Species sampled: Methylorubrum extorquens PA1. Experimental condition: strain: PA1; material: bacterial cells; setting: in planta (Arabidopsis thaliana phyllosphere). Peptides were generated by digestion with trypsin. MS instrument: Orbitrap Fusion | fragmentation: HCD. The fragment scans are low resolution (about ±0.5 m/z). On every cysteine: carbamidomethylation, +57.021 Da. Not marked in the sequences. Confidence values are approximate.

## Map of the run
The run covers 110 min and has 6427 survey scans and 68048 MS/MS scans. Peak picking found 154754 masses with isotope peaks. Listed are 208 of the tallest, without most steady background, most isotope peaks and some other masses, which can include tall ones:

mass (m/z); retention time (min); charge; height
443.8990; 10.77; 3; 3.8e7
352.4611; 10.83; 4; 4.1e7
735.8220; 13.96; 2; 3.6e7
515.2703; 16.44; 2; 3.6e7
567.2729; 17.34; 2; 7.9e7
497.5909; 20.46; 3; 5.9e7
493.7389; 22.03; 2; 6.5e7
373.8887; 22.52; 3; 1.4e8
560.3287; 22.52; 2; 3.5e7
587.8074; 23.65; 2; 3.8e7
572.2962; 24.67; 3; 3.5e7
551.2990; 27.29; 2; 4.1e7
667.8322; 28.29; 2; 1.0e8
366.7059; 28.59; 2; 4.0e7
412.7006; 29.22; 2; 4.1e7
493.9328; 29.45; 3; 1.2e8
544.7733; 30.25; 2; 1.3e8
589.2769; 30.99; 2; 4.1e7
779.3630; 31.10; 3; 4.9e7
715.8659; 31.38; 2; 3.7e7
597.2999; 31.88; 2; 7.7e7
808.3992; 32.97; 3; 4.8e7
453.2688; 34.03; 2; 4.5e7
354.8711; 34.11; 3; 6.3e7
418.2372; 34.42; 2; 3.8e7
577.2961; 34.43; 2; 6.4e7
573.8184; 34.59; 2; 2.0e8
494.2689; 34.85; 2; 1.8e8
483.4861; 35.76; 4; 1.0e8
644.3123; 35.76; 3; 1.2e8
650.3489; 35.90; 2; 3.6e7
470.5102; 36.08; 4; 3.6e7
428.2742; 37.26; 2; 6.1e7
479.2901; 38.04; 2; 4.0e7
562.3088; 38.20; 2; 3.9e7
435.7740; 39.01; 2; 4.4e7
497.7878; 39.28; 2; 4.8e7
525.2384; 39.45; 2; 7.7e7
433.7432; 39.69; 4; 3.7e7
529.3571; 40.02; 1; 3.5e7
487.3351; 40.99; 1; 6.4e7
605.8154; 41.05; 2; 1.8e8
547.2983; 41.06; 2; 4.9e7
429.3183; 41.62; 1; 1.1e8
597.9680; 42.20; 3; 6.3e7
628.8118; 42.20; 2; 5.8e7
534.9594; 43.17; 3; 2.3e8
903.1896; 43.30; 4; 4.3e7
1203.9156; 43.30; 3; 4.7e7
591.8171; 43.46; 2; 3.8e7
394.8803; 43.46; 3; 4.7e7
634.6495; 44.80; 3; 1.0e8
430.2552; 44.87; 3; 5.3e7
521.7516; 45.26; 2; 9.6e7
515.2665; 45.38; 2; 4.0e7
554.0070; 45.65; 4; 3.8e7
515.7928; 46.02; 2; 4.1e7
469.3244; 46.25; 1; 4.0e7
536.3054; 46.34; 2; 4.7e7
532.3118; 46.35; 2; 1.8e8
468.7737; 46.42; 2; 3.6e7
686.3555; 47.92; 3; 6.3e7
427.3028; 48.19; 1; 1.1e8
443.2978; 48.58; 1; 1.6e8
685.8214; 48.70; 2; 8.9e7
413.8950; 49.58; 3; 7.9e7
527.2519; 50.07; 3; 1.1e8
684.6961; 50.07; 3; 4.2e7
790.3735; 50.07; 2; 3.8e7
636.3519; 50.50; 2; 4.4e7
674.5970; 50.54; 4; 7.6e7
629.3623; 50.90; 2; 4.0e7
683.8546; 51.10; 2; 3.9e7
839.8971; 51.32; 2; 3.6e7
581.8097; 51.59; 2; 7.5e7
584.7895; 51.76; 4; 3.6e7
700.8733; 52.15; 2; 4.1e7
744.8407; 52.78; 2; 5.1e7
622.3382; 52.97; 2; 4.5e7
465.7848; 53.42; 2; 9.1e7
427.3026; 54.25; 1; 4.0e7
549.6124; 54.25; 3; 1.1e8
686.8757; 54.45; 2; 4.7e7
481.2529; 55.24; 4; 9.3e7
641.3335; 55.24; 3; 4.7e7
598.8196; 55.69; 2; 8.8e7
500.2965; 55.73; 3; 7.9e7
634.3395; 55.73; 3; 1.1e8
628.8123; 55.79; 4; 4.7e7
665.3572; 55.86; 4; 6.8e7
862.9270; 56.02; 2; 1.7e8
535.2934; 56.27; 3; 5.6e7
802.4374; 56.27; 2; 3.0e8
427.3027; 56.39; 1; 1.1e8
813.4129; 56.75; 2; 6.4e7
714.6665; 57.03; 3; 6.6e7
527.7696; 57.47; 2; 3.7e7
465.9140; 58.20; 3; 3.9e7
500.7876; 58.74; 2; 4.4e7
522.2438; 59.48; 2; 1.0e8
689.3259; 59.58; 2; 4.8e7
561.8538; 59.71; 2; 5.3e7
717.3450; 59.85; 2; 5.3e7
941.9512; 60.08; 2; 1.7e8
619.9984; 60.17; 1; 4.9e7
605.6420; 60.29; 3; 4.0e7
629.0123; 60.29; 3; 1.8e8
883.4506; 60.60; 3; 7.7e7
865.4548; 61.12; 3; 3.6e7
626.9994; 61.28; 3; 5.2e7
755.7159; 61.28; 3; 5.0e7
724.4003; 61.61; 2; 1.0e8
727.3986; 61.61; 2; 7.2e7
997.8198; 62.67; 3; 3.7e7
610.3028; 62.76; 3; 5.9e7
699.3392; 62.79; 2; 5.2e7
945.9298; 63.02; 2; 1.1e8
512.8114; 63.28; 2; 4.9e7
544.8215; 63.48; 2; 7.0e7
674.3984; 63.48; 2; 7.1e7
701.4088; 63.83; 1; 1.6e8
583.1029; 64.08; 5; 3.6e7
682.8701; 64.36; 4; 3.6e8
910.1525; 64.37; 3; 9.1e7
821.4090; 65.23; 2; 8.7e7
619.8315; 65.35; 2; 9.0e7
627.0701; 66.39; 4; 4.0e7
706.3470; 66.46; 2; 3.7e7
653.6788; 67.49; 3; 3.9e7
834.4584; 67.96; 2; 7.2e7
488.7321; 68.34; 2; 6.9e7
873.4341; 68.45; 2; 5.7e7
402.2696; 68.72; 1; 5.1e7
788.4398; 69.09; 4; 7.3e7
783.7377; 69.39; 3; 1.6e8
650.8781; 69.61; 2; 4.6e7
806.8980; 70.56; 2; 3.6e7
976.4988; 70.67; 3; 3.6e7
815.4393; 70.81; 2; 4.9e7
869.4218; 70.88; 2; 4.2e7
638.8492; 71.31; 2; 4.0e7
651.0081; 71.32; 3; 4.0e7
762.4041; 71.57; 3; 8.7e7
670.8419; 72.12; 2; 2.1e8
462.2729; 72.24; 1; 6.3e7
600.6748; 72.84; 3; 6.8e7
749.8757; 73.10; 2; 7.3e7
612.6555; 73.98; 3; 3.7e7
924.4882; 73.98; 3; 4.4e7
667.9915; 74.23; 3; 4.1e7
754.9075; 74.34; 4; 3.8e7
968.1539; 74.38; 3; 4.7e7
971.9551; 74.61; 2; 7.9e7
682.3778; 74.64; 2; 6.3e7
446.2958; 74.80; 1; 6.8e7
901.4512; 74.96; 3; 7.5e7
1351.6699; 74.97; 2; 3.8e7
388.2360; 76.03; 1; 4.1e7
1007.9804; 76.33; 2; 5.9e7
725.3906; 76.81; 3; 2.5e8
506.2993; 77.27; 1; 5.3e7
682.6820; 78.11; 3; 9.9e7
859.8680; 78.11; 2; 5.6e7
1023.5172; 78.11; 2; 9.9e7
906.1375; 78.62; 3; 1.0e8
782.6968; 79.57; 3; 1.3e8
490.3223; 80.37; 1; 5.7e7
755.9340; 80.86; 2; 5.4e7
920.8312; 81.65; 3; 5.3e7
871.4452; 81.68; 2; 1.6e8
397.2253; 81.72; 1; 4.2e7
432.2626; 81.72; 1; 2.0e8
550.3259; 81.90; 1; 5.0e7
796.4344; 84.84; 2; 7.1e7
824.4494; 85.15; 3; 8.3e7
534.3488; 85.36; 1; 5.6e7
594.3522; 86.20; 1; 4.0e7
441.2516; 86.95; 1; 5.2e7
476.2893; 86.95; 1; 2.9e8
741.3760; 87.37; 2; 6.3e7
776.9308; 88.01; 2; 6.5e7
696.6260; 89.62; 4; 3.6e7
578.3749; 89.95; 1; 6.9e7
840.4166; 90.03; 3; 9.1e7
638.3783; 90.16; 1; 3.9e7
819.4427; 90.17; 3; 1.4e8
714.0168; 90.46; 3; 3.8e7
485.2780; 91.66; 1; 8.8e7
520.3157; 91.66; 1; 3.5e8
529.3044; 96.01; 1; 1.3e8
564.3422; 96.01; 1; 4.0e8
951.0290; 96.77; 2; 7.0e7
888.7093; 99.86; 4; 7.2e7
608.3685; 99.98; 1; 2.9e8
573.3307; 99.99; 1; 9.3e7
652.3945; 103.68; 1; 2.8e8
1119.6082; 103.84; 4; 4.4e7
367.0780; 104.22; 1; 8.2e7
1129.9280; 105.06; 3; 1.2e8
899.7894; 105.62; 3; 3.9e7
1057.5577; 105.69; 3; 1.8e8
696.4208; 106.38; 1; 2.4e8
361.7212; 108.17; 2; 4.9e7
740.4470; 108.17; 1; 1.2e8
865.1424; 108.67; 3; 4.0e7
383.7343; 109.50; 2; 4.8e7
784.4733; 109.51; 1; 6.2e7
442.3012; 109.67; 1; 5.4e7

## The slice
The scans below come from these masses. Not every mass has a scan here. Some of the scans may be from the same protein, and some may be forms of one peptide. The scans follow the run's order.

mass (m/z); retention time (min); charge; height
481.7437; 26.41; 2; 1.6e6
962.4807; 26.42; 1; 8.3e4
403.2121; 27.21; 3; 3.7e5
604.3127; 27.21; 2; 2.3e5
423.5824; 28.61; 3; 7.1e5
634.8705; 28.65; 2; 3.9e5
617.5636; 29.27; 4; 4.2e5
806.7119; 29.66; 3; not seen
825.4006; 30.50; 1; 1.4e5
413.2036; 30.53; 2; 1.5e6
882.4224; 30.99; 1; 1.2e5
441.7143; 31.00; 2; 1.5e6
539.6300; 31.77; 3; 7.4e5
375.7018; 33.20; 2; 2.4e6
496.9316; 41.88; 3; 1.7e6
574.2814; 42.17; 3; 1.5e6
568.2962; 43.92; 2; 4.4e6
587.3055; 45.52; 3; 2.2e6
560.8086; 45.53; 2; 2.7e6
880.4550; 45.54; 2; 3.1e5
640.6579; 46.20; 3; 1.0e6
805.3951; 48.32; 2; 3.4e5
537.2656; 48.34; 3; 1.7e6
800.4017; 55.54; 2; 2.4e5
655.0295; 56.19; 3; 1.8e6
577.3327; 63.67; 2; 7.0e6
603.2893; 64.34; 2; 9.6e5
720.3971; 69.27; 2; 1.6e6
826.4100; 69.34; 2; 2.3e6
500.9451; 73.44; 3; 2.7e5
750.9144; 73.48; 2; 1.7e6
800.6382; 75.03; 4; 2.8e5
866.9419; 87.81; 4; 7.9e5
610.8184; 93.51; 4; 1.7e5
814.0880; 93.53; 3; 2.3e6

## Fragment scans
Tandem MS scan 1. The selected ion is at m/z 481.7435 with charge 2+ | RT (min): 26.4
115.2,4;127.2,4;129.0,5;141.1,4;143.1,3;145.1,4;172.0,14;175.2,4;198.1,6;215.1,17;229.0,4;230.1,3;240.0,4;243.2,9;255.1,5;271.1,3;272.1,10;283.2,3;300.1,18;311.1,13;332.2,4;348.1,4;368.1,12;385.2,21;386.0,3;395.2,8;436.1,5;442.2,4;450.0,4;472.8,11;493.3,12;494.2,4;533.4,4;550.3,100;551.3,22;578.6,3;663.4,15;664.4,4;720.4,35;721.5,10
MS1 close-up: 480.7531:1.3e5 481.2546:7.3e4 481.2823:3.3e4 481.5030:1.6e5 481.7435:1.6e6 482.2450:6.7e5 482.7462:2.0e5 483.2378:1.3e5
Peaks accounted for:
* 175.2 = y(1)
* 436.1 = y(4)
* 493.3 = y(5)
* 550.3 = y(6)
* 663.4 = y(7)
* 332.2 = y(7)^2+
* 720.4 = y(8)
* 115.2 = b(2)
* 172.0 = b(3)
* 243.2 = b(4)
* 300.1 = b(5)
* 533.4 = y(6)-NH3
* 395.2 = b(6)-H2O
* 215.1 = a(4)
* 272.1 = a(5)
* 385.2 = a(6)
* 472.8 = parent-H2O^2+
* 494.2 = y(5) isotope
* 551.3 = y(6) isotope
* 664.4 = y(7) isotope
* 721.5 = y(8) isotope
Candidate peptides:
1. GGGAGIGGGGFR [99%]
Protein: Lectin-like protein BA14k (KEC54_17715, A0AAX3WA02, Methylorubrum extorquens)

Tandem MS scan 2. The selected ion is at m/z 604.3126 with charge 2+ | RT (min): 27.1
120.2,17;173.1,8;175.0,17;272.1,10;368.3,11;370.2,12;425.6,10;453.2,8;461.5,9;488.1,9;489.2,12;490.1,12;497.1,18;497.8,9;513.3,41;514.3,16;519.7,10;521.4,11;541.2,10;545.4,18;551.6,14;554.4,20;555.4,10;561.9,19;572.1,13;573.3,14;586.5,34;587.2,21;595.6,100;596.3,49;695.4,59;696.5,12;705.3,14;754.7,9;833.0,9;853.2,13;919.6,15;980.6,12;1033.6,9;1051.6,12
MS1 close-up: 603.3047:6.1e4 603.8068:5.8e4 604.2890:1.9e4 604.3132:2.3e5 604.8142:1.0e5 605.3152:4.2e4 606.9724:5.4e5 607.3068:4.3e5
Peaks accounted for:
* 175.0 = y(1)
* 695.4 = y(6)
* 980.6 = y(9)
* 1051.6 = y(10)
* 513.3 = b(5)
* 919.6 = b(9)
* 1033.6 = b(10)
* 272.1 = y(2)-NH3
* 370.2 = a(4)
* 595.6 = parent-H2O^2+
* 120.2 = immonium F
* 514.3 = b(5) isotope
* 696.5 = y(6) isotope
Candidate peptides:
1. RAGLDATSFNR [99%]
Protein: DNA-binding protein (BK022_08630, A0A1S1P7D0, Methylorubrum extorquens)

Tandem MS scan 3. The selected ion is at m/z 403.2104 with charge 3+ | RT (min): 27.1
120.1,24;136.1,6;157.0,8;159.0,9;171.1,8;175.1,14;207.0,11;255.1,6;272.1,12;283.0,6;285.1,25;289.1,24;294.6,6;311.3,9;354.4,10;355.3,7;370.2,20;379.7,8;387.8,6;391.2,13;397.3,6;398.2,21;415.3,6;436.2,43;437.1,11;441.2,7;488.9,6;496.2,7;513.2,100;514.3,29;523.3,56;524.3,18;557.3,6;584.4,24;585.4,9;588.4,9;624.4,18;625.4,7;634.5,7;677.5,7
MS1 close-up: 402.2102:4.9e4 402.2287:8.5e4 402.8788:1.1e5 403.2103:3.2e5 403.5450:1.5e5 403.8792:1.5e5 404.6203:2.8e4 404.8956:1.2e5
Peaks accounted for:
* 175.1 = y(1)
* 289.1 = y(2)
* 436.2 = y(3)
* 523.3 = y(4)
* 285.1 = b(3)
* 398.2 = b(4)
* 513.2 = b(5)
* 584.4 = b(6)
* 157.0 = y(1)-H2O
* 272.1 = y(2)-NH3
* 496.2 = b(5)-NH3
* 120.1 = immonium F
* 437.1 = y(3) isotope
* 514.3 = b(5) isotope
* 524.3 = y(4) isotope
* 585.4 = b(6) isotope
Candidate peptides:
1. RAGLDATSFNR [99%]
Protein: DNA-binding protein (BK022_08630, A0A1S1P7D0, Methylorubrum extorquens)

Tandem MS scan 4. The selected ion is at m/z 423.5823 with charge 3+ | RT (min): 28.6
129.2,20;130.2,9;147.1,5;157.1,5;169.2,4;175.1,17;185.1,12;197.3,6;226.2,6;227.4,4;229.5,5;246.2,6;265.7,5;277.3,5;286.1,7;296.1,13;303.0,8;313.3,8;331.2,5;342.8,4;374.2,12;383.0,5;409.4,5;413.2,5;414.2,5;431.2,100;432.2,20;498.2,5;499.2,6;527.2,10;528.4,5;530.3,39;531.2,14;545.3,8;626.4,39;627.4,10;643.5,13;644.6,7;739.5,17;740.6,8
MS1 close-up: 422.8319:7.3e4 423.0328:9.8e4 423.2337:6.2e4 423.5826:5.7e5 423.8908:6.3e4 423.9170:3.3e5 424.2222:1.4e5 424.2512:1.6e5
Peaks accounted for:
* 175.1 = y(1)
* 374.2 = y(3)
* 431.2 = y(4)
* 530.3 = y(5)
* 265.7 = y(5)^2+
* 643.5 = y(6)
* 331.2 = b(3)
* 527.2 = b(5)
* 626.4 = b(6)
* 739.5 = b(7)
* 157.1 = y(1)-H2O
* 286.1 = y(2)-NH3
* 413.2 = y(4)-H2O
* 414.2 = y(4)-NH3
* 185.1 = b(2)-H2O
* 499.2 = a(5)
* 432.2 = y(4) isotope
* 528.4 = b(5) isotope
* 531.2 = y(5) isotope
* 627.4 = b(6) isotope
* 644.6 = y(6) isotope
* 740.6 = b(7) isotope
Candidate peptides:
1. SDKPVVLVGAQR [99%]
Protein: Asparaginase (KEC54_24210, A0AAX3WD34, Methylorubrum extorquens)

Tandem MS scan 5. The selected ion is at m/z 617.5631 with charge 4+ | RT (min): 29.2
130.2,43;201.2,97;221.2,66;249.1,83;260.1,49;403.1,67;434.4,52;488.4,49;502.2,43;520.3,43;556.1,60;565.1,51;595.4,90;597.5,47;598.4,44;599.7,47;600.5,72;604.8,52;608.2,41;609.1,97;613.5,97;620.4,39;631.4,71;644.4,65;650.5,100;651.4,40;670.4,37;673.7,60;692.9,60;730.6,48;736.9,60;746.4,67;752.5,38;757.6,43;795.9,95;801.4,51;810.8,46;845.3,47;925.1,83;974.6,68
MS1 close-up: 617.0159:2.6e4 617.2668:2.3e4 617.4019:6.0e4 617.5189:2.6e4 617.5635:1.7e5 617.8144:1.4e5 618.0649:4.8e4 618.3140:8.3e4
Peaks accounted for: nothing assigned
Candidate peptides: none found

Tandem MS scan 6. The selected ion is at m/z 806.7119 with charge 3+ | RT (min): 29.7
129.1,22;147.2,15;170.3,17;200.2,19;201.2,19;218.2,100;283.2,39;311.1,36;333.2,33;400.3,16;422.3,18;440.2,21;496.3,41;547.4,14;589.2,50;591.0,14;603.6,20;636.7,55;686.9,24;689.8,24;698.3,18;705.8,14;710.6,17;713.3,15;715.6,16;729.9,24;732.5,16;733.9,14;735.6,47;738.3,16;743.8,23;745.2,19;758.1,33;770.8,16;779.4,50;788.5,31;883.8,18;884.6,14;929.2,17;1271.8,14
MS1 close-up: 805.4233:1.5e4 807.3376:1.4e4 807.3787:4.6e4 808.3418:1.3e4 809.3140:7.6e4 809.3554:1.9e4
Peaks accounted for: nothing assigned
Candidate peptides: not identified

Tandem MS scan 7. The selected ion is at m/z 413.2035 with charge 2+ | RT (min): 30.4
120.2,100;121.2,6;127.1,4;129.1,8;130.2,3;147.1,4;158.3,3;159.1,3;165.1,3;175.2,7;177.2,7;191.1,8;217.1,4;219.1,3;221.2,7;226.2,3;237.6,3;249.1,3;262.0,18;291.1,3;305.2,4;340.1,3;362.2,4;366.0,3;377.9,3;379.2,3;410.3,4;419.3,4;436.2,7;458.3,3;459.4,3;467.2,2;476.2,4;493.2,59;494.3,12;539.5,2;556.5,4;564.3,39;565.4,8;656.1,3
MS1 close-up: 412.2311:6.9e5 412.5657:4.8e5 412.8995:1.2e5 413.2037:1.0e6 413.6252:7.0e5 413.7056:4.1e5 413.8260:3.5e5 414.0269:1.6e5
Peaks accounted for:
* 175.2 = y(1)
* 379.2 = y(3)
* 436.2 = y(4)
* 493.2 = y(5)
* 564.3 = y(6)
* 262.0 = b(3)
* 120.2 = immonium F
* 494.3 = y(5) isotope
* 565.4 = y(6) isotope
Candidate peptides:
1. GGFAGGGFR [98%]
Protein: Lectin-like protein BA14k (KEC54_17715, A0AAX3WA02, Methylorubrum extorquens)

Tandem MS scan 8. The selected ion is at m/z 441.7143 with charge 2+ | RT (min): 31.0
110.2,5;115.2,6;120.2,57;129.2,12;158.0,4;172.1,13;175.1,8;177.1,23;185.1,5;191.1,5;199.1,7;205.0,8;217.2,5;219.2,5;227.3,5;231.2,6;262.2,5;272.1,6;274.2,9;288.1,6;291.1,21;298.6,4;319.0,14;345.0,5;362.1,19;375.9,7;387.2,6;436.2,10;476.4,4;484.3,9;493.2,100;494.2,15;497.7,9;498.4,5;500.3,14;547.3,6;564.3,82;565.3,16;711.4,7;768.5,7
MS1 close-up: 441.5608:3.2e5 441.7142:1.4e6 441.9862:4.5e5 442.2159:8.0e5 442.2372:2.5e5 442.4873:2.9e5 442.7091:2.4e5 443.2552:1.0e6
Compared with scan 7, this peptide measures about 57.02 Da heavier. The peaks in common include that scan's y(1), y(4), y(5) and y(6).
Peaks accounted for:
* 175.1 = y(1)
* 436.2 = y(4)
* 493.2 = y(5)
* 564.3 = y(6)
* 711.4 = y(7)
* 768.5 = y(8)
* 115.2 = b(2)
* 172.1 = b(3)
* 158.0 = y(1)-NH3
* 547.3 = y(6)-NH3
* 291.1 = a(4)
* 120.2 = immonium F
* 494.2 = y(5) isotope
* 565.3 = y(6) isotope
Candidate peptides:
1. GGGFAGGGFR [99%]
Protein: Lectin-like protein BA14k (KEC54_17715, A0AAX3WA02, Methylorubrum extorquens)

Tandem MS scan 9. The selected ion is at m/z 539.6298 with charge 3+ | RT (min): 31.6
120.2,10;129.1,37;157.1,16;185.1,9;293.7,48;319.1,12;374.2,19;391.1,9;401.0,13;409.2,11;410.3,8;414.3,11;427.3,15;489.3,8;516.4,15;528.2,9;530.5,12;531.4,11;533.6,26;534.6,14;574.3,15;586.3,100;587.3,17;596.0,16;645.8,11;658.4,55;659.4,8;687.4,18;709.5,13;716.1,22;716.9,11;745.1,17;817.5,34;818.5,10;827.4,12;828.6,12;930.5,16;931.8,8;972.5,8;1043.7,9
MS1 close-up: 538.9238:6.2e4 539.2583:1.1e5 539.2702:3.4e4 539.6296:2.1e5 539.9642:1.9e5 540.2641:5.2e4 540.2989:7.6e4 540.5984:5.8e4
Peaks accounted for:
* 374.2 = y(3)
* 489.3 = y(4)
* 586.3 = y(5)
* 293.7 = y(5)^2+
* 687.4 = y(6)
* 972.5 = y(9)
* 1043.7 = y(10)
* 596.0 = y(11)^2+
* 645.8 = y(12)^2+
* 709.5 = y(14)^2+
* 745.1 = y(15)^2+
* 129.1 = b(3)^2+
* 427.3 = b(5)
* 574.3 = b(6)
* 817.5 = b(9)
* 930.5 = b(10)
* 516.4 = b(11)^2+
* 157.1 = y(1)-H2O
* 401.0 = y(7)^2+ or b(9)-NH3^2+
* 409.2 = b(9)^2+ or b(5)-H2O
* 533.6 = parent-H2O^3+
* 587.3 = y(5) isotope
* 818.5 = b(9) isotope
Candidate peptides:
1. KAGAVFAGDLTPDKAR [99%]
Protein: Asparaginase (KEC54_24210, A0AAX3WD34, Methylorubrum extorquens)

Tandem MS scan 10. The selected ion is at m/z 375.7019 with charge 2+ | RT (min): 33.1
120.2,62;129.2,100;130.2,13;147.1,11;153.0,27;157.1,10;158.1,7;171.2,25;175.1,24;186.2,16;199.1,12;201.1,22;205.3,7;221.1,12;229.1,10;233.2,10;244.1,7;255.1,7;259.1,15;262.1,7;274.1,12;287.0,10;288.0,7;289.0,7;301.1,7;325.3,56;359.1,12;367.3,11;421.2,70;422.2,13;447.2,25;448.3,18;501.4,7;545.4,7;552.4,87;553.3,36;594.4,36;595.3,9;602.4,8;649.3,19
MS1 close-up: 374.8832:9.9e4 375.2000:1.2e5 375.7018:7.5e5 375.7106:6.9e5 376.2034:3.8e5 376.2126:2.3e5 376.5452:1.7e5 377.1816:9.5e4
Peaks accounted for: nothing assigned
Candidate peptides: no peptide assigned

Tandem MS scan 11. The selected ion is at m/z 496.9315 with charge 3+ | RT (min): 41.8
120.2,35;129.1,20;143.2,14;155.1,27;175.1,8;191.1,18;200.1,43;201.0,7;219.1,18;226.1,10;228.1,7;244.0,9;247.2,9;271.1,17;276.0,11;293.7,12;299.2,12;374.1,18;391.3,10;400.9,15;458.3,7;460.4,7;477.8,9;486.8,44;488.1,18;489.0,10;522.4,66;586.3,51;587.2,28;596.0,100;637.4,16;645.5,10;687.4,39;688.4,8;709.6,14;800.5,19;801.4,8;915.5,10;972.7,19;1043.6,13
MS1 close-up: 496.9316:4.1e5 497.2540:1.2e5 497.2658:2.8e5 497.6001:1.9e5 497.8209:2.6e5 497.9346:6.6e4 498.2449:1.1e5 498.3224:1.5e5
Against scan 9, the neutral mass is about 128.09 Da lighter. Recurring here: that scan's y(5), y(5)^2+, y(6), y(9), y(10), y(11)^2+, y(12)^2+ and y(14)^2+. Shifted by that mass: that scan's b(5) to 299.2 (b(4) here).
Peaks accounted for:
* 175.1 = y(1)
* 586.3 = y(5)
* 293.7 = y(5)^2+
* 687.4 = y(6)
* 800.5 = y(7)
* 400.9 = y(7)^2+
* 915.5 = y(8)
* 458.3 = y(8)^2+
* 972.7 = y(9)
* 486.8 = y(9)^2+
* 1043.6 = y(10)
* 522.4 = y(10)^2+
* 596.0 = y(11)^2+
* 645.5 = y(12)^2+
* 709.6 = y(14)^2+
* 129.1 = b(2)
* 200.1 = b(3)
* 299.2 = b(4)
* 228.1 = y(2)-H2O
* 477.8 = y(9)-H2O^2+
* 120.2 = immonium F
* 688.4 = y(6) isotope
* 801.4 = y(7) isotope
Candidate peptides:
1. AGAVFAGDLTPDKAR [99%]
Protein: Asparaginase (KEC54_24210, A0AAX3WD34, Methylorubrum extorquens)

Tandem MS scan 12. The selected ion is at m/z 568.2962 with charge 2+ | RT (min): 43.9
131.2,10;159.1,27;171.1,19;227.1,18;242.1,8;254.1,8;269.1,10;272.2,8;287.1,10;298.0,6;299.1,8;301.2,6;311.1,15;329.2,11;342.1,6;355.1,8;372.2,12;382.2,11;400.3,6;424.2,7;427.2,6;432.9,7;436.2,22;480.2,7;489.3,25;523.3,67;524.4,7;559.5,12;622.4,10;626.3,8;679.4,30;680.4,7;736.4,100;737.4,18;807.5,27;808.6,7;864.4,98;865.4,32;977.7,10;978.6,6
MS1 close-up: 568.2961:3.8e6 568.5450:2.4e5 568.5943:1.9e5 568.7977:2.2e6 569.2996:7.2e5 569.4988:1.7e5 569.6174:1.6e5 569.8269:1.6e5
Peaks accounted for:
* 436.2 = y(4)
* 523.3 = y(5)
* 622.4 = y(6)
* 679.4 = y(7)
* 736.4 = y(8)
* 807.5 = y(9)
* 864.4 = y(10)
* 432.9 = y(10)^2+
* 977.7 = y(11)
* 489.3 = y(11)^2+
* 159.1 = b(2)
* 272.2 = b(3)
* 329.2 = b(4)
* 400.3 = b(5)
* 254.1 = b(3)-H2O
* 382.2 = b(5)-H2O
* 131.2 = a(2)
* 301.2 = a(4)
* 372.2 = a(5)
* 559.5 = parent-H2O^2+
* 524.4 = y(5) isotope
* 680.4 = y(7) isotope
* 737.4 = y(8) isotope
* 808.6 = y(9) isotope
* 865.4 = y(10) isotope
* 978.6 = y(11) isotope
Candidate peptides:
1. SALGAGGVSGFGR [99%]
Protein: Lectin-like protein BA14k (KEC54_17715, A0AAX3WA02, Methylorubrum extorquens)

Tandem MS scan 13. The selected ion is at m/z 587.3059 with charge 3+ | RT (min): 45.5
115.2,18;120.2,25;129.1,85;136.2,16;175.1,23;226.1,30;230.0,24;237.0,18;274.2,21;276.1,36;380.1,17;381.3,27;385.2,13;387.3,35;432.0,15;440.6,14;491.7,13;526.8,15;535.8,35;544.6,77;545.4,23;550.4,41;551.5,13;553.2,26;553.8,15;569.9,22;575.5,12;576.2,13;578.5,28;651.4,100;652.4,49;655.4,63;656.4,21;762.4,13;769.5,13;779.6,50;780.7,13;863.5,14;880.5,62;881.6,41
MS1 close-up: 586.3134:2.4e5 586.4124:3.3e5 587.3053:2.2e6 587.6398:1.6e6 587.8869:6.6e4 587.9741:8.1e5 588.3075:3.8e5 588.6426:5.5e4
Peaks accounted for:
* 175.1 = y(1)
* 274.2 = y(2)
* 387.3 = y(3)
* 550.4 = y(4)
* 651.4 = y(5)
* 779.6 = y(6)
* 276.1 = b(2)
* 655.4 = b(5)
* 491.7 = b(8)^2+
* 762.4 = y(6)-NH3
* 432.0 = b(7)-H2O^2+ or y(7)-H2O^2+
* 440.6 = b(7)^2+ or y(7)^2+
* 880.5 = y(7) or b(7)
* 136.2 = immonium Y
* 551.5 = y(4) isotope
* 652.4 = y(5) isotope
* 656.4 = b(5) isotope
* 780.7 = y(6) isotope
Candidate peptides:
1. FKTYDPQTQTYIVR [99%]
Protein: Lectin-like protein BA14k (KEC54_17715, A0AAX3WA02, Methylorubrum extorquens)

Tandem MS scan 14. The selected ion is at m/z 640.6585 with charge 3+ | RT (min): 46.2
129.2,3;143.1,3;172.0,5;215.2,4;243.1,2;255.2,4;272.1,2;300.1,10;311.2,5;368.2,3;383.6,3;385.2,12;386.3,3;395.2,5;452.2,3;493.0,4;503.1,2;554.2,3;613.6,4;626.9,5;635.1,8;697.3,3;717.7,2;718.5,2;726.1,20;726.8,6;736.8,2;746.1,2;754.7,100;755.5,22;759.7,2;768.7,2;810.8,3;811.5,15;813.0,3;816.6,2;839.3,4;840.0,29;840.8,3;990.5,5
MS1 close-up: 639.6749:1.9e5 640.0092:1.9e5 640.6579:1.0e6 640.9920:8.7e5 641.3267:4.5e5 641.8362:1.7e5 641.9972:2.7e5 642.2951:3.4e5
Against scan 1, the neutral mass is about 957.48 Da heavier. The peaks in common include that scan's b(3), b(4) and b(5).
Peaks accounted for:
* 697.3 = y(16)^2+
* 726.1 = y(17)^2+
* 754.7 = y(18)^2+
* 839.3 = y(20)^2+
* 172.0 = b(3)
* 243.1 = b(4)
* 300.1 = b(5)
* 452.2 = b(7)-H2O
* 385.2 = a(6)
Candidate peptides:
1. GGGAGIGGGGFRGGGAGLAGGGFR [90%]
Protein: Lectin-like protein BA14k (KEC54_17715, A0AAX3WA02, Methylorubrum extorquens)

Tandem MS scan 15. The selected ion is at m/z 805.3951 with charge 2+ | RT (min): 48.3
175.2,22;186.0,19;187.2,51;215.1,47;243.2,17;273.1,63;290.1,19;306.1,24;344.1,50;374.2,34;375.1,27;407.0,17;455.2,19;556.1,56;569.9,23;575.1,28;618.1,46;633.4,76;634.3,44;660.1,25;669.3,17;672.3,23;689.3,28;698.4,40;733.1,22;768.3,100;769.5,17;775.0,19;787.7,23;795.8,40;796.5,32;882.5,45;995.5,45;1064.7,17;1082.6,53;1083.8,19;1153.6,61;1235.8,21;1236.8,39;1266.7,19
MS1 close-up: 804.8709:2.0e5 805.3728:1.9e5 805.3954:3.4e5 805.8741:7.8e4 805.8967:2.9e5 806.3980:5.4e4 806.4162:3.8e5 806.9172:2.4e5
Peaks accounted for:
* 175.2 = y(1)
* 290.1 = y(2)
* 556.1 = y(4)
* 768.3 = y(6)
* 882.5 = y(7)
* 995.5 = y(8)
* 1082.6 = y(9)
* 1153.6 = y(10)
* 1266.7 = y(11)
* 698.4 = y(12)^2+
* 215.1 = b(2)
* 344.1 = b(3)
* 689.3 = y(12)-H2O^2+
* 187.2 = a(2)
* 796.5 = parent-H2O^2+
* 1083.8 = y(9) isotope
Candidate peptides:
1. TIELASLNPDHEDR [99%]
Protein: DNA-binding protein (BK022_08630, A0A1S1P7D0, Methylorubrum extorquens)

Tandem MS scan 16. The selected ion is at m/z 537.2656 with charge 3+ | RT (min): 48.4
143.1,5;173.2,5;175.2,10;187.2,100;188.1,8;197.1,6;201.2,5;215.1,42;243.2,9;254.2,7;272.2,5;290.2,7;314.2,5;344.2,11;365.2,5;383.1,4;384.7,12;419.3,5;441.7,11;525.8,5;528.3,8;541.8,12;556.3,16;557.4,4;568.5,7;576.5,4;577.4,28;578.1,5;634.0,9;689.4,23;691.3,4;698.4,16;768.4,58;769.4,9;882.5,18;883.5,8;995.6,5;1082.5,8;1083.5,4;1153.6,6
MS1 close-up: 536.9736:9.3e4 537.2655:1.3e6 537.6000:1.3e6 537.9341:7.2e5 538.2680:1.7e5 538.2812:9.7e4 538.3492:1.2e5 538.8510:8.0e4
Same neutral mass as scan 15, in a different charge state and at about the same time. Recurring here: that scan's y(2), y(4), y(6), y(7), y(8), y(9), y(10) and y(12)^2+.
Peaks accounted for:
* 175.2 = y(1)
* 290.2 = y(2)
* 419.3 = y(3)
* 556.3 = y(4)
* 768.4 = y(6)
* 384.7 = y(6)^2+
* 882.5 = y(7)
* 441.7 = y(7)^2+
* 995.6 = y(8)
* 1082.5 = y(9)
* 541.8 = y(9)^2+
* 1153.6 = y(10)
* 577.4 = y(10)^2+
* 634.0 = y(11)^2+
* 698.4 = y(12)^2+
* 215.1 = b(2)
* 344.2 = b(3)
* 528.3 = b(5)
* 272.2 = y(2)-H2O
* 568.5 = y(10)-H2O^2+
* 689.4 = y(12)-H2O^2+
* 197.1 = b(2)-H2O
* 187.2 = a(2)
* 557.4 = y(4) isotope
* 769.4 = y(6) isotope
* 883.5 = y(7) isotope
* 1083.5 = y(9) isotope
Candidate peptides:
1. TIELASLNPDHEDR [99%]
Protein: DNA-binding protein (BK022_08630, A0A1S1P7D0, Methylorubrum extorquens)

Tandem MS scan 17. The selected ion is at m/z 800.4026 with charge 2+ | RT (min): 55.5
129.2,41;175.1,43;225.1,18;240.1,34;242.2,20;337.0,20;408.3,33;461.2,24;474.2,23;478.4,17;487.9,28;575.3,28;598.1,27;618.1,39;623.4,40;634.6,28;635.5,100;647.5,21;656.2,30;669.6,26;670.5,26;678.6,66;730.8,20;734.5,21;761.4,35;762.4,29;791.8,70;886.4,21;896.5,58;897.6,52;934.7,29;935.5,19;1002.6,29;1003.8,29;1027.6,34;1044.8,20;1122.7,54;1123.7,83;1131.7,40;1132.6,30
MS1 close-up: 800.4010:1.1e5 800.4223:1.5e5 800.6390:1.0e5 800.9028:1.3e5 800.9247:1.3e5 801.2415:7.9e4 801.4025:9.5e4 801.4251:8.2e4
Peaks accounted for:
* 175.1 = y(1)
* 474.2 = y(4)
* 575.3 = y(5)
* 761.4 = y(6)
* 1002.6 = y(8)
* 1131.7 = y(9)
* 678.6 = y(11)^2+
* 791.8 = parent-H2O^2+
* 1132.6 = y(9) isotope
Candidate peptides:
1. MLSHEQIWTAIDR [99%]
Protein: DNA-binding protein (BK022_08630, A0A1S1P7D0, Methylorubrum extorquens)

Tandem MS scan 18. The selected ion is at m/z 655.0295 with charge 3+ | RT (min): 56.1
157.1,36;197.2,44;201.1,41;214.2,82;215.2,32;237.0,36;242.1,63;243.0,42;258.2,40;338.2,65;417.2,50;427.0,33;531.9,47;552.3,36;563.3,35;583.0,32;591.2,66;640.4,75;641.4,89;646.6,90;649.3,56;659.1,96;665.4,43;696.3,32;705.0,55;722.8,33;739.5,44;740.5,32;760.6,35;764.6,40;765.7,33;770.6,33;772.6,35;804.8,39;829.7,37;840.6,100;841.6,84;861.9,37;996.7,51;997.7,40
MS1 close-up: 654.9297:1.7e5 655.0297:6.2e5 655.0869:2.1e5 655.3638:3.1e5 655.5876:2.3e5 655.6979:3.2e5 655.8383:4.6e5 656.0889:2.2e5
Peaks accounted for:
* 640.4 = y(5)
* 739.5 = y(6)
* 840.6 = y(7)
* 996.7 = y(9)
* 563.3 = y(10)^2+
* 705.0 = y(14)^2+
* 861.9 = y(17)^2+
* 665.4 = b(7)-H2O
* 764.6 = b(8)-H2O
* 649.3 = parent-H2O^3+
* 997.7 = y(9) isotope
Candidate peptides:
1. QILAEGAVGQGVTVTLNHR [99%]
Protein: Asparaginase (KEC54_24210, A0AAX3WD34, Methylorubrum extorquens)

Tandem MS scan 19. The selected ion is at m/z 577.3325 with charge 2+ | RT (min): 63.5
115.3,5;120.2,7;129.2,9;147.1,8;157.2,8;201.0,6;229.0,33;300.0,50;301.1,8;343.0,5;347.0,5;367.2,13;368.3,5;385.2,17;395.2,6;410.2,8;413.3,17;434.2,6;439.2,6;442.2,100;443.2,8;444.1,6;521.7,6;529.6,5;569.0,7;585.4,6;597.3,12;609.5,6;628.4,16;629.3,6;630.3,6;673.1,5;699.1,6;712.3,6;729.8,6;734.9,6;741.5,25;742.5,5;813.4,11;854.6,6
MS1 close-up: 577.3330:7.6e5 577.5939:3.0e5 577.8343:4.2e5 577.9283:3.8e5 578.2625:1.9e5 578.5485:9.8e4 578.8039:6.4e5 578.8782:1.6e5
Peaks accounted for:
* 442.2 = y(4)
* 628.4 = y(6)
* 741.5 = y(7)
* 854.6 = y(8)
* 229.0 = b(2)
* 300.0 = b(3)
* 413.3 = b(4)
* 597.3 = b(6)
* 712.3 = b(7)
* 157.2 = y(1)-H2O
* 395.2 = b(4)-H2O
* 201.0 = a(2)
* 385.2 = a(4)
* 443.2 = y(4) isotope
* 629.3 = y(6) isotope
* 742.5 = y(7) isotope
Candidate peptides:
1. LDALLADPGIR [99%]
Protein: Asparaginase (KEC54_24210, A0AAX3WD34, Methylorubrum extorquens)

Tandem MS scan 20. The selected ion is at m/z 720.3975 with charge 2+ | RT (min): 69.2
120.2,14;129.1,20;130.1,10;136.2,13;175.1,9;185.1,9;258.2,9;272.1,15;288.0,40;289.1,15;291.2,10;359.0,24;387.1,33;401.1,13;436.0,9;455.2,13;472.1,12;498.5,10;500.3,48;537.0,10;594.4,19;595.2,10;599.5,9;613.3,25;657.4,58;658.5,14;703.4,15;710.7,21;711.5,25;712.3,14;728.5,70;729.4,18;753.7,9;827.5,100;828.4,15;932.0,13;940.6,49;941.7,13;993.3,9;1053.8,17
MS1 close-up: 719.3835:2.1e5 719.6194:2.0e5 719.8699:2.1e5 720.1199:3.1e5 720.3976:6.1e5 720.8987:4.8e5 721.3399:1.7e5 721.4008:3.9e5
Peaks accounted for:
* 175.1 = y(1)
* 657.4 = y(6)
* 728.5 = y(7)
* 827.5 = y(8)
* 940.6 = y(9)
* 1053.8 = y(10)
* 387.1 = b(4)
* 500.3 = b(5)
* 613.3 = b(6)
* 359.0 = a(4)
* 472.1 = a(5)
* 288.0 = b(3) or y(2)
* 658.5 = y(6) isotope
* 729.4 = y(7) isotope
* 828.4 = y(8) isotope
* 941.7 = y(9) isotope
Candidate peptides:
1. DGDVLIVAPNASIR [98%]
Protein: DNA-binding protein (BK022_08630, A0A1S1P7D0, Methylorubrum extorquens)

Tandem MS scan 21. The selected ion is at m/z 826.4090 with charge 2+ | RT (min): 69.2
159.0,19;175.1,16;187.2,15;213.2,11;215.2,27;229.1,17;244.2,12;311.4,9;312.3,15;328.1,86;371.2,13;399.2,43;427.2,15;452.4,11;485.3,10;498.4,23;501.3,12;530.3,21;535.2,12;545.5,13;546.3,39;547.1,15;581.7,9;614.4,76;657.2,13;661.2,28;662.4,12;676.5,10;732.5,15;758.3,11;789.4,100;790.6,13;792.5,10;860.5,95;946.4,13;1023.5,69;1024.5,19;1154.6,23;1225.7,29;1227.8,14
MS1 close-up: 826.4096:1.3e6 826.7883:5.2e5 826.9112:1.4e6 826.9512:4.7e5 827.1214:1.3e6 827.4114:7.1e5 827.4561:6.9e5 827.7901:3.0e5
Peaks accounted for:
* 175.1 = y(1)
* 546.3 = y(5)
* 661.2 = y(6)
* 732.5 = y(7)
* 789.4 = y(8)
* 860.5 = y(9)
* 1023.5 = y(10)
* 1154.6 = y(11)
* 1225.7 = y(12)
* 215.2 = b(2)
* 328.1 = b(3)
* 427.2 = b(4)
* 498.4 = b(5)
* 792.5 = b(7)
* 187.2 = a(2)
* 399.2 = a(4)
* 547.1 = y(5) isotope
* 662.4 = y(6) isotope
* 1024.5 = y(10) isotope
Candidate peptides:
1. VDLVAMYAGADGSQVR [99%]
Protein: Asparaginase (KEC54_24210, A0AAX3WD34, Methylorubrum extorquens)

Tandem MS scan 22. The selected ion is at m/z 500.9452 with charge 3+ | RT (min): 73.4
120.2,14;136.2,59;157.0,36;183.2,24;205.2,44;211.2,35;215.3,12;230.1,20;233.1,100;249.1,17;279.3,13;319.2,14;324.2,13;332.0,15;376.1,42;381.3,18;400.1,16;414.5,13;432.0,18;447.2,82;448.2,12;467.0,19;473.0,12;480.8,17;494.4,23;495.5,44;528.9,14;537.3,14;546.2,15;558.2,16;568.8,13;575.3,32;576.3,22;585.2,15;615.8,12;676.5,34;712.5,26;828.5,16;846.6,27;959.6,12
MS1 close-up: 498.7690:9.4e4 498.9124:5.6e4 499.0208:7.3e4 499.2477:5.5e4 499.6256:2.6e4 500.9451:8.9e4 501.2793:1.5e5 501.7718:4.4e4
Peaks accounted for:
* 319.2 = y(3)
* 376.1 = y(4)
* 447.2 = y(5)
* 575.3 = y(6)
* 676.5 = y(7)
* 959.6 = y(10)
* 585.2 = y(12)^2+
* 233.1 = b(2)
* 712.5 = b(7)
* 157.0 = y(1)-H2O
* 558.2 = y(6)-NH3
* 828.5 = y(9)-H2O
* 205.2 = a(2)
* 448.2 = y(5) isotope
Candidate peptides:
1. TMVPLIGLTQAGSGR [99%]
Protein: DNA-binding protein (BK022_08630, A0A1S1P7D0, Methylorubrum extorquens)

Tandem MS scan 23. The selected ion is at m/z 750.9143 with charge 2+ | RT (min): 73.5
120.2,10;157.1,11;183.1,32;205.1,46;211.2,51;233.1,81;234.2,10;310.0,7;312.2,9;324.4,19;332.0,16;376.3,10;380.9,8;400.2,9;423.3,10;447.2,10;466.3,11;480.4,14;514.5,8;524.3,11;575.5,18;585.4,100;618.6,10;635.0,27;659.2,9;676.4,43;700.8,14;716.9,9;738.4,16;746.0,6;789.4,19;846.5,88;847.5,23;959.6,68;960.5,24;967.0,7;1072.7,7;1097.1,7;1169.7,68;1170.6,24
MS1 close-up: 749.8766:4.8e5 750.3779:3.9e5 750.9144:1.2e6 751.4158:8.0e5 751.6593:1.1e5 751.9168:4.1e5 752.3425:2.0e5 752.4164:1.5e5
The same neutral mass as scan 22, at another charge and at about the same time. Shared peaks include that scan's b(2), y(4), y(5), y(6), y(7), y(10) and y(12)^2+.
Peaks accounted for:
* 376.3 = y(4)
* 447.2 = y(5)
* 575.5 = y(6)
* 676.4 = y(7)
* 789.4 = y(8)
* 846.5 = y(9)
* 959.6 = y(10)
* 480.4 = y(10)^2+
* 1072.7 = y(11)
* 1169.7 = y(12)
* 585.4 = y(12)^2+
* 635.0 = y(13)^2+
* 233.1 = b(2)
* 332.0 = b(3)
* 157.1 = y(1)-H2O
* 524.3 = b(5)-H2O
* 205.1 = a(2)
* 847.5 = y(9) isotope
* 960.5 = y(10) isotope
* 1170.6 = y(12) isotope
Candidate peptides:
1. TMVPLIGLTQAGSGR [99%]
Protein: DNA-binding protein (BK022_08630, A0A1S1P7D0, Methylorubrum extorquens)

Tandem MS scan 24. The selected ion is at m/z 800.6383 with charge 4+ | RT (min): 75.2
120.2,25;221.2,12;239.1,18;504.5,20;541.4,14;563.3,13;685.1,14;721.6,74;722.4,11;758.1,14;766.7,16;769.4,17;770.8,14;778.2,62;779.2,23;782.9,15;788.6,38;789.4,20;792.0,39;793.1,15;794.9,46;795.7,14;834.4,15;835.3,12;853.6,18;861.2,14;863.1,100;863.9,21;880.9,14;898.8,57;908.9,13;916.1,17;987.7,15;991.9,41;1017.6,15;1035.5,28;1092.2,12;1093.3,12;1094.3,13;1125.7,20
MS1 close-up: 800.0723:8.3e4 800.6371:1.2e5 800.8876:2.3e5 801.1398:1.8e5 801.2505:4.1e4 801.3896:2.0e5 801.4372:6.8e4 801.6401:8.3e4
Peaks accounted for:
* 504.5 = y(8)^2+
* 721.6 = y(12)^2+
* 778.2 = y(13)^2+
* 834.4 = y(14)^2+
* 863.1 = y(15)^2+
* 898.8 = y(16)^2+
* 991.9 = y(18)^2+
* 1035.5 = y(19)^2+
* 1092.2 = y(20)^2+
* 239.1 = b(2)
* 541.4 = b(5)
* 769.4 = b(7)
* 1017.6 = b(9)
* 221.2 = b(2)-H2O
* 758.1 = b(15)-H2O^2+
* 120.2 = immonium F
Candidate peptides:
1. THTSNVETFNSGEAGILGYVDEDRVVFSR [90%]
Protein: Asparaginase (KEC54_24210, A0AAX3WD34, Methylorubrum extorquens)

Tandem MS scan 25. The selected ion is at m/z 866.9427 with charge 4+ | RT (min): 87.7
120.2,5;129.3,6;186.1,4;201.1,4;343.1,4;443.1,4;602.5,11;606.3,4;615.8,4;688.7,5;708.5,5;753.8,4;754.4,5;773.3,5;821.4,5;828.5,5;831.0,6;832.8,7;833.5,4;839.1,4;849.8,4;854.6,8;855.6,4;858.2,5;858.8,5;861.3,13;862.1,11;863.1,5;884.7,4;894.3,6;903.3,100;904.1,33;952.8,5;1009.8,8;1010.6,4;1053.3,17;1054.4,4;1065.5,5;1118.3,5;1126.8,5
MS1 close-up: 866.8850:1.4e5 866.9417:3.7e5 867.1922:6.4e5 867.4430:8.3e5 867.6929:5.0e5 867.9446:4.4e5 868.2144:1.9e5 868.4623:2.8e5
Peaks accounted for:
* 854.6 = y(15)^2+
* 903.3 = y(16)^2+
* 602.5 = y(16)^3+
* 952.8 = y(17)^2+
* 1009.8 = y(18)^2+
* 1126.8 = y(20)^2+
* 861.3 = y(23)^3+
* 884.7 = b(8)
* 831.0 = b(15)^2+
* 201.1 = y(2)-NH3
* 1053.3 = y(19)^2+ or b(19)-H2O^2+
* 120.2 = immonium F
Candidate peptides:
1. LKDIATIEVTEFSNVPSDYMGPDRWPALTAK [90%]
Protein: Asparaginase (KEC54_24210, A0AAX3WD34, Methylorubrum extorquens)

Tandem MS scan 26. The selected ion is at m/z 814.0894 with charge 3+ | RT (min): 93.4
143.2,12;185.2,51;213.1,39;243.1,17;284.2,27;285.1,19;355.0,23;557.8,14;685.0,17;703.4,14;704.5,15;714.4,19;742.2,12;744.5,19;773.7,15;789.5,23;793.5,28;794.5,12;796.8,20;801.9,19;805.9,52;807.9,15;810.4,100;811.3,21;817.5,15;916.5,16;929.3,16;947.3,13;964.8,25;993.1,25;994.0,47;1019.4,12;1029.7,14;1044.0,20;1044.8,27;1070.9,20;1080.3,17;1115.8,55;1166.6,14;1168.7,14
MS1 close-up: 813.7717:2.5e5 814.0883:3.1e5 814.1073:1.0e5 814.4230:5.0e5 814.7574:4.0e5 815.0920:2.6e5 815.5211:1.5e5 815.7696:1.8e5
Peaks accounted for:
* 817.5 = y(8)
* 916.5 = y(9)
* 1029.7 = y(10)
* 1166.6 = y(11)
* 929.3 = y(17)^2+
* 964.8 = y(18)^2+
* 993.1 = y(19)^2+
* 1044.0 = y(20)^2+
* 213.1 = b(2)
* 284.2 = b(3)
* 185.2 = a(2)
* 355.0 = b(4) or y(3)-H2O
Candidate peptides:
1. VLAATGASLDDFLHLVDSGQGPTR [90%]
Protein: DNA-binding protein (BK022_08630, A0A1S1P7D0, Methylorubrum extorquens)

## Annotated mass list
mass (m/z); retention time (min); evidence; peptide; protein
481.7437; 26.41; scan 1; GGGAGIGGGGFR; Lectin-like protein BA14k (A0AAX3WA02)
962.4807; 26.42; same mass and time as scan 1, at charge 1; GGGAGIGGGGFR; Lectin-like protein BA14k (A0AAX3WA02)
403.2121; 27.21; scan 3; RAGLDATSFNR; DNA-binding protein (A0A1S1P7D0)
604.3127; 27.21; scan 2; RAGLDATSFNR; DNA-binding protein (A0A1S1P7D0)
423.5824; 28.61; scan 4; SDKPVVLVGAQR; Asparaginase (A0AAX3WD34)
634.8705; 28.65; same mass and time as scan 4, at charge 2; SDKPVVLVGAQR; Asparaginase (A0AAX3WD34)
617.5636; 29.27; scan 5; no label; -
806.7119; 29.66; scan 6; no label; -
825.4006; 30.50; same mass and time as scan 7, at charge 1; GGFAGGGFR; Lectin-like protein BA14k (A0AAX3WA02)
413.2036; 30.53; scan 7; GGFAGGGFR; Lectin-like protein BA14k (A0AAX3WA02)
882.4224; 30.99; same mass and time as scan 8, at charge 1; GGGFAGGGFR; Lectin-like protein BA14k (A0AAX3WA02)
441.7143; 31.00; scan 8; GGGFAGGGFR; Lectin-like protein BA14k (A0AAX3WA02)
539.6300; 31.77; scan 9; KAGAVFAGDLTPDKAR; Asparaginase (A0AAX3WD34)
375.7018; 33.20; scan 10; no label; -
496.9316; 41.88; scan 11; AGAVFAGDLTPDKAR; Asparaginase (A0AAX3WD34)
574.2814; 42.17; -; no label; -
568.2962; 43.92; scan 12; SALGAGGVSGFGR; Lectin-like protein BA14k (A0AAX3WA02)
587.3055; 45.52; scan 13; FKTYDPQTQTYIVR; Lectin-like protein BA14k (A0AAX3WA02)
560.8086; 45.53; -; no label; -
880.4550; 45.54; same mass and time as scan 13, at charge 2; FKTYDPQTQTYIVR; Lectin-like protein BA14k (A0AAX3WA02)
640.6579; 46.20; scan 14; GGGAGIGGGGFRGGGAGLAGGGFR; Lectin-like protein BA14k (A0AAX3WA02)
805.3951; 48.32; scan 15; TIELASLNPDHEDR; DNA-binding protein (A0A1S1P7D0)
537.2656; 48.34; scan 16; TIELASLNPDHEDR; DNA-binding protein (A0A1S1P7D0)
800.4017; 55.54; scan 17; MLSHEQIWTAIDR; DNA-binding protein (A0A1S1P7D0)
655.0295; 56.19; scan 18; QILAEGAVGQGVTVTLNHR; Asparaginase (A0AAX3WD34)
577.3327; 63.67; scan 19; LDALLADPGIR; Asparaginase (A0AAX3WD34)
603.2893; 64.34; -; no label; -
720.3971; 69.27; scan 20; DGDVLIVAPNASIR; DNA-binding protein (A0A1S1P7D0)
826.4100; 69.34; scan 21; VDLVAMYAGADGSQVR; Asparaginase (A0AAX3WD34)
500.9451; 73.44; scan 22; TMVPLIGLTQAGSGR; DNA-binding protein (A0A1S1P7D0)
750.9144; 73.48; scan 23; TMVPLIGLTQAGSGR; DNA-binding protein (A0A1S1P7D0)
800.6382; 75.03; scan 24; THTSNVETFNSGEAGILGYVDEDRVVFSR; Asparaginase (A0AAX3WD34)
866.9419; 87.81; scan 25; LKDIATIEVTEFSNVPSDYMGPDRWPALTAK; Asparaginase (A0AAX3WD34)
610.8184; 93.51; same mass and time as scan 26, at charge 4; VLAATGASLDDFLHLVDSGQGPTR; DNA-binding protein (A0A1S1P7D0)
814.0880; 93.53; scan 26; VLAATGASLDDFLHLVDSGQGPTR; DNA-binding protein (A0A1S1P7D0)

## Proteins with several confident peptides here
- Scans 1, 7, 8, 12, 13 and 14: 6 peptides of Lectin-like protein BA14k (KEC54_17715, A0AAX3WA02, Methylorubrum extorquens). These scans cover residues 42-88 and 224-237 of its 245 residues.
- Scans 2, 3, 15, 16, 17, 20, 22, 23 and 26: 6 peptides of DNA-binding protein (BK022_08630, A0A1S1P7D0, Methylorubrum extorquens). These scans cover residues 1-13, 28-38, 59-97, 140-153 and 179-192 of its 210 residues.
- Scans 4, 9, 11, 18, 19, 21, 24 and 25: 8 peptides of Asparaginase (KEC54_24210, A0AAX3WD34, Methylorubrum extorquens). These scans cover residues 67-108, 132-143, 162-180, 190-218, 235-250 and 314-329 of its 355 residues.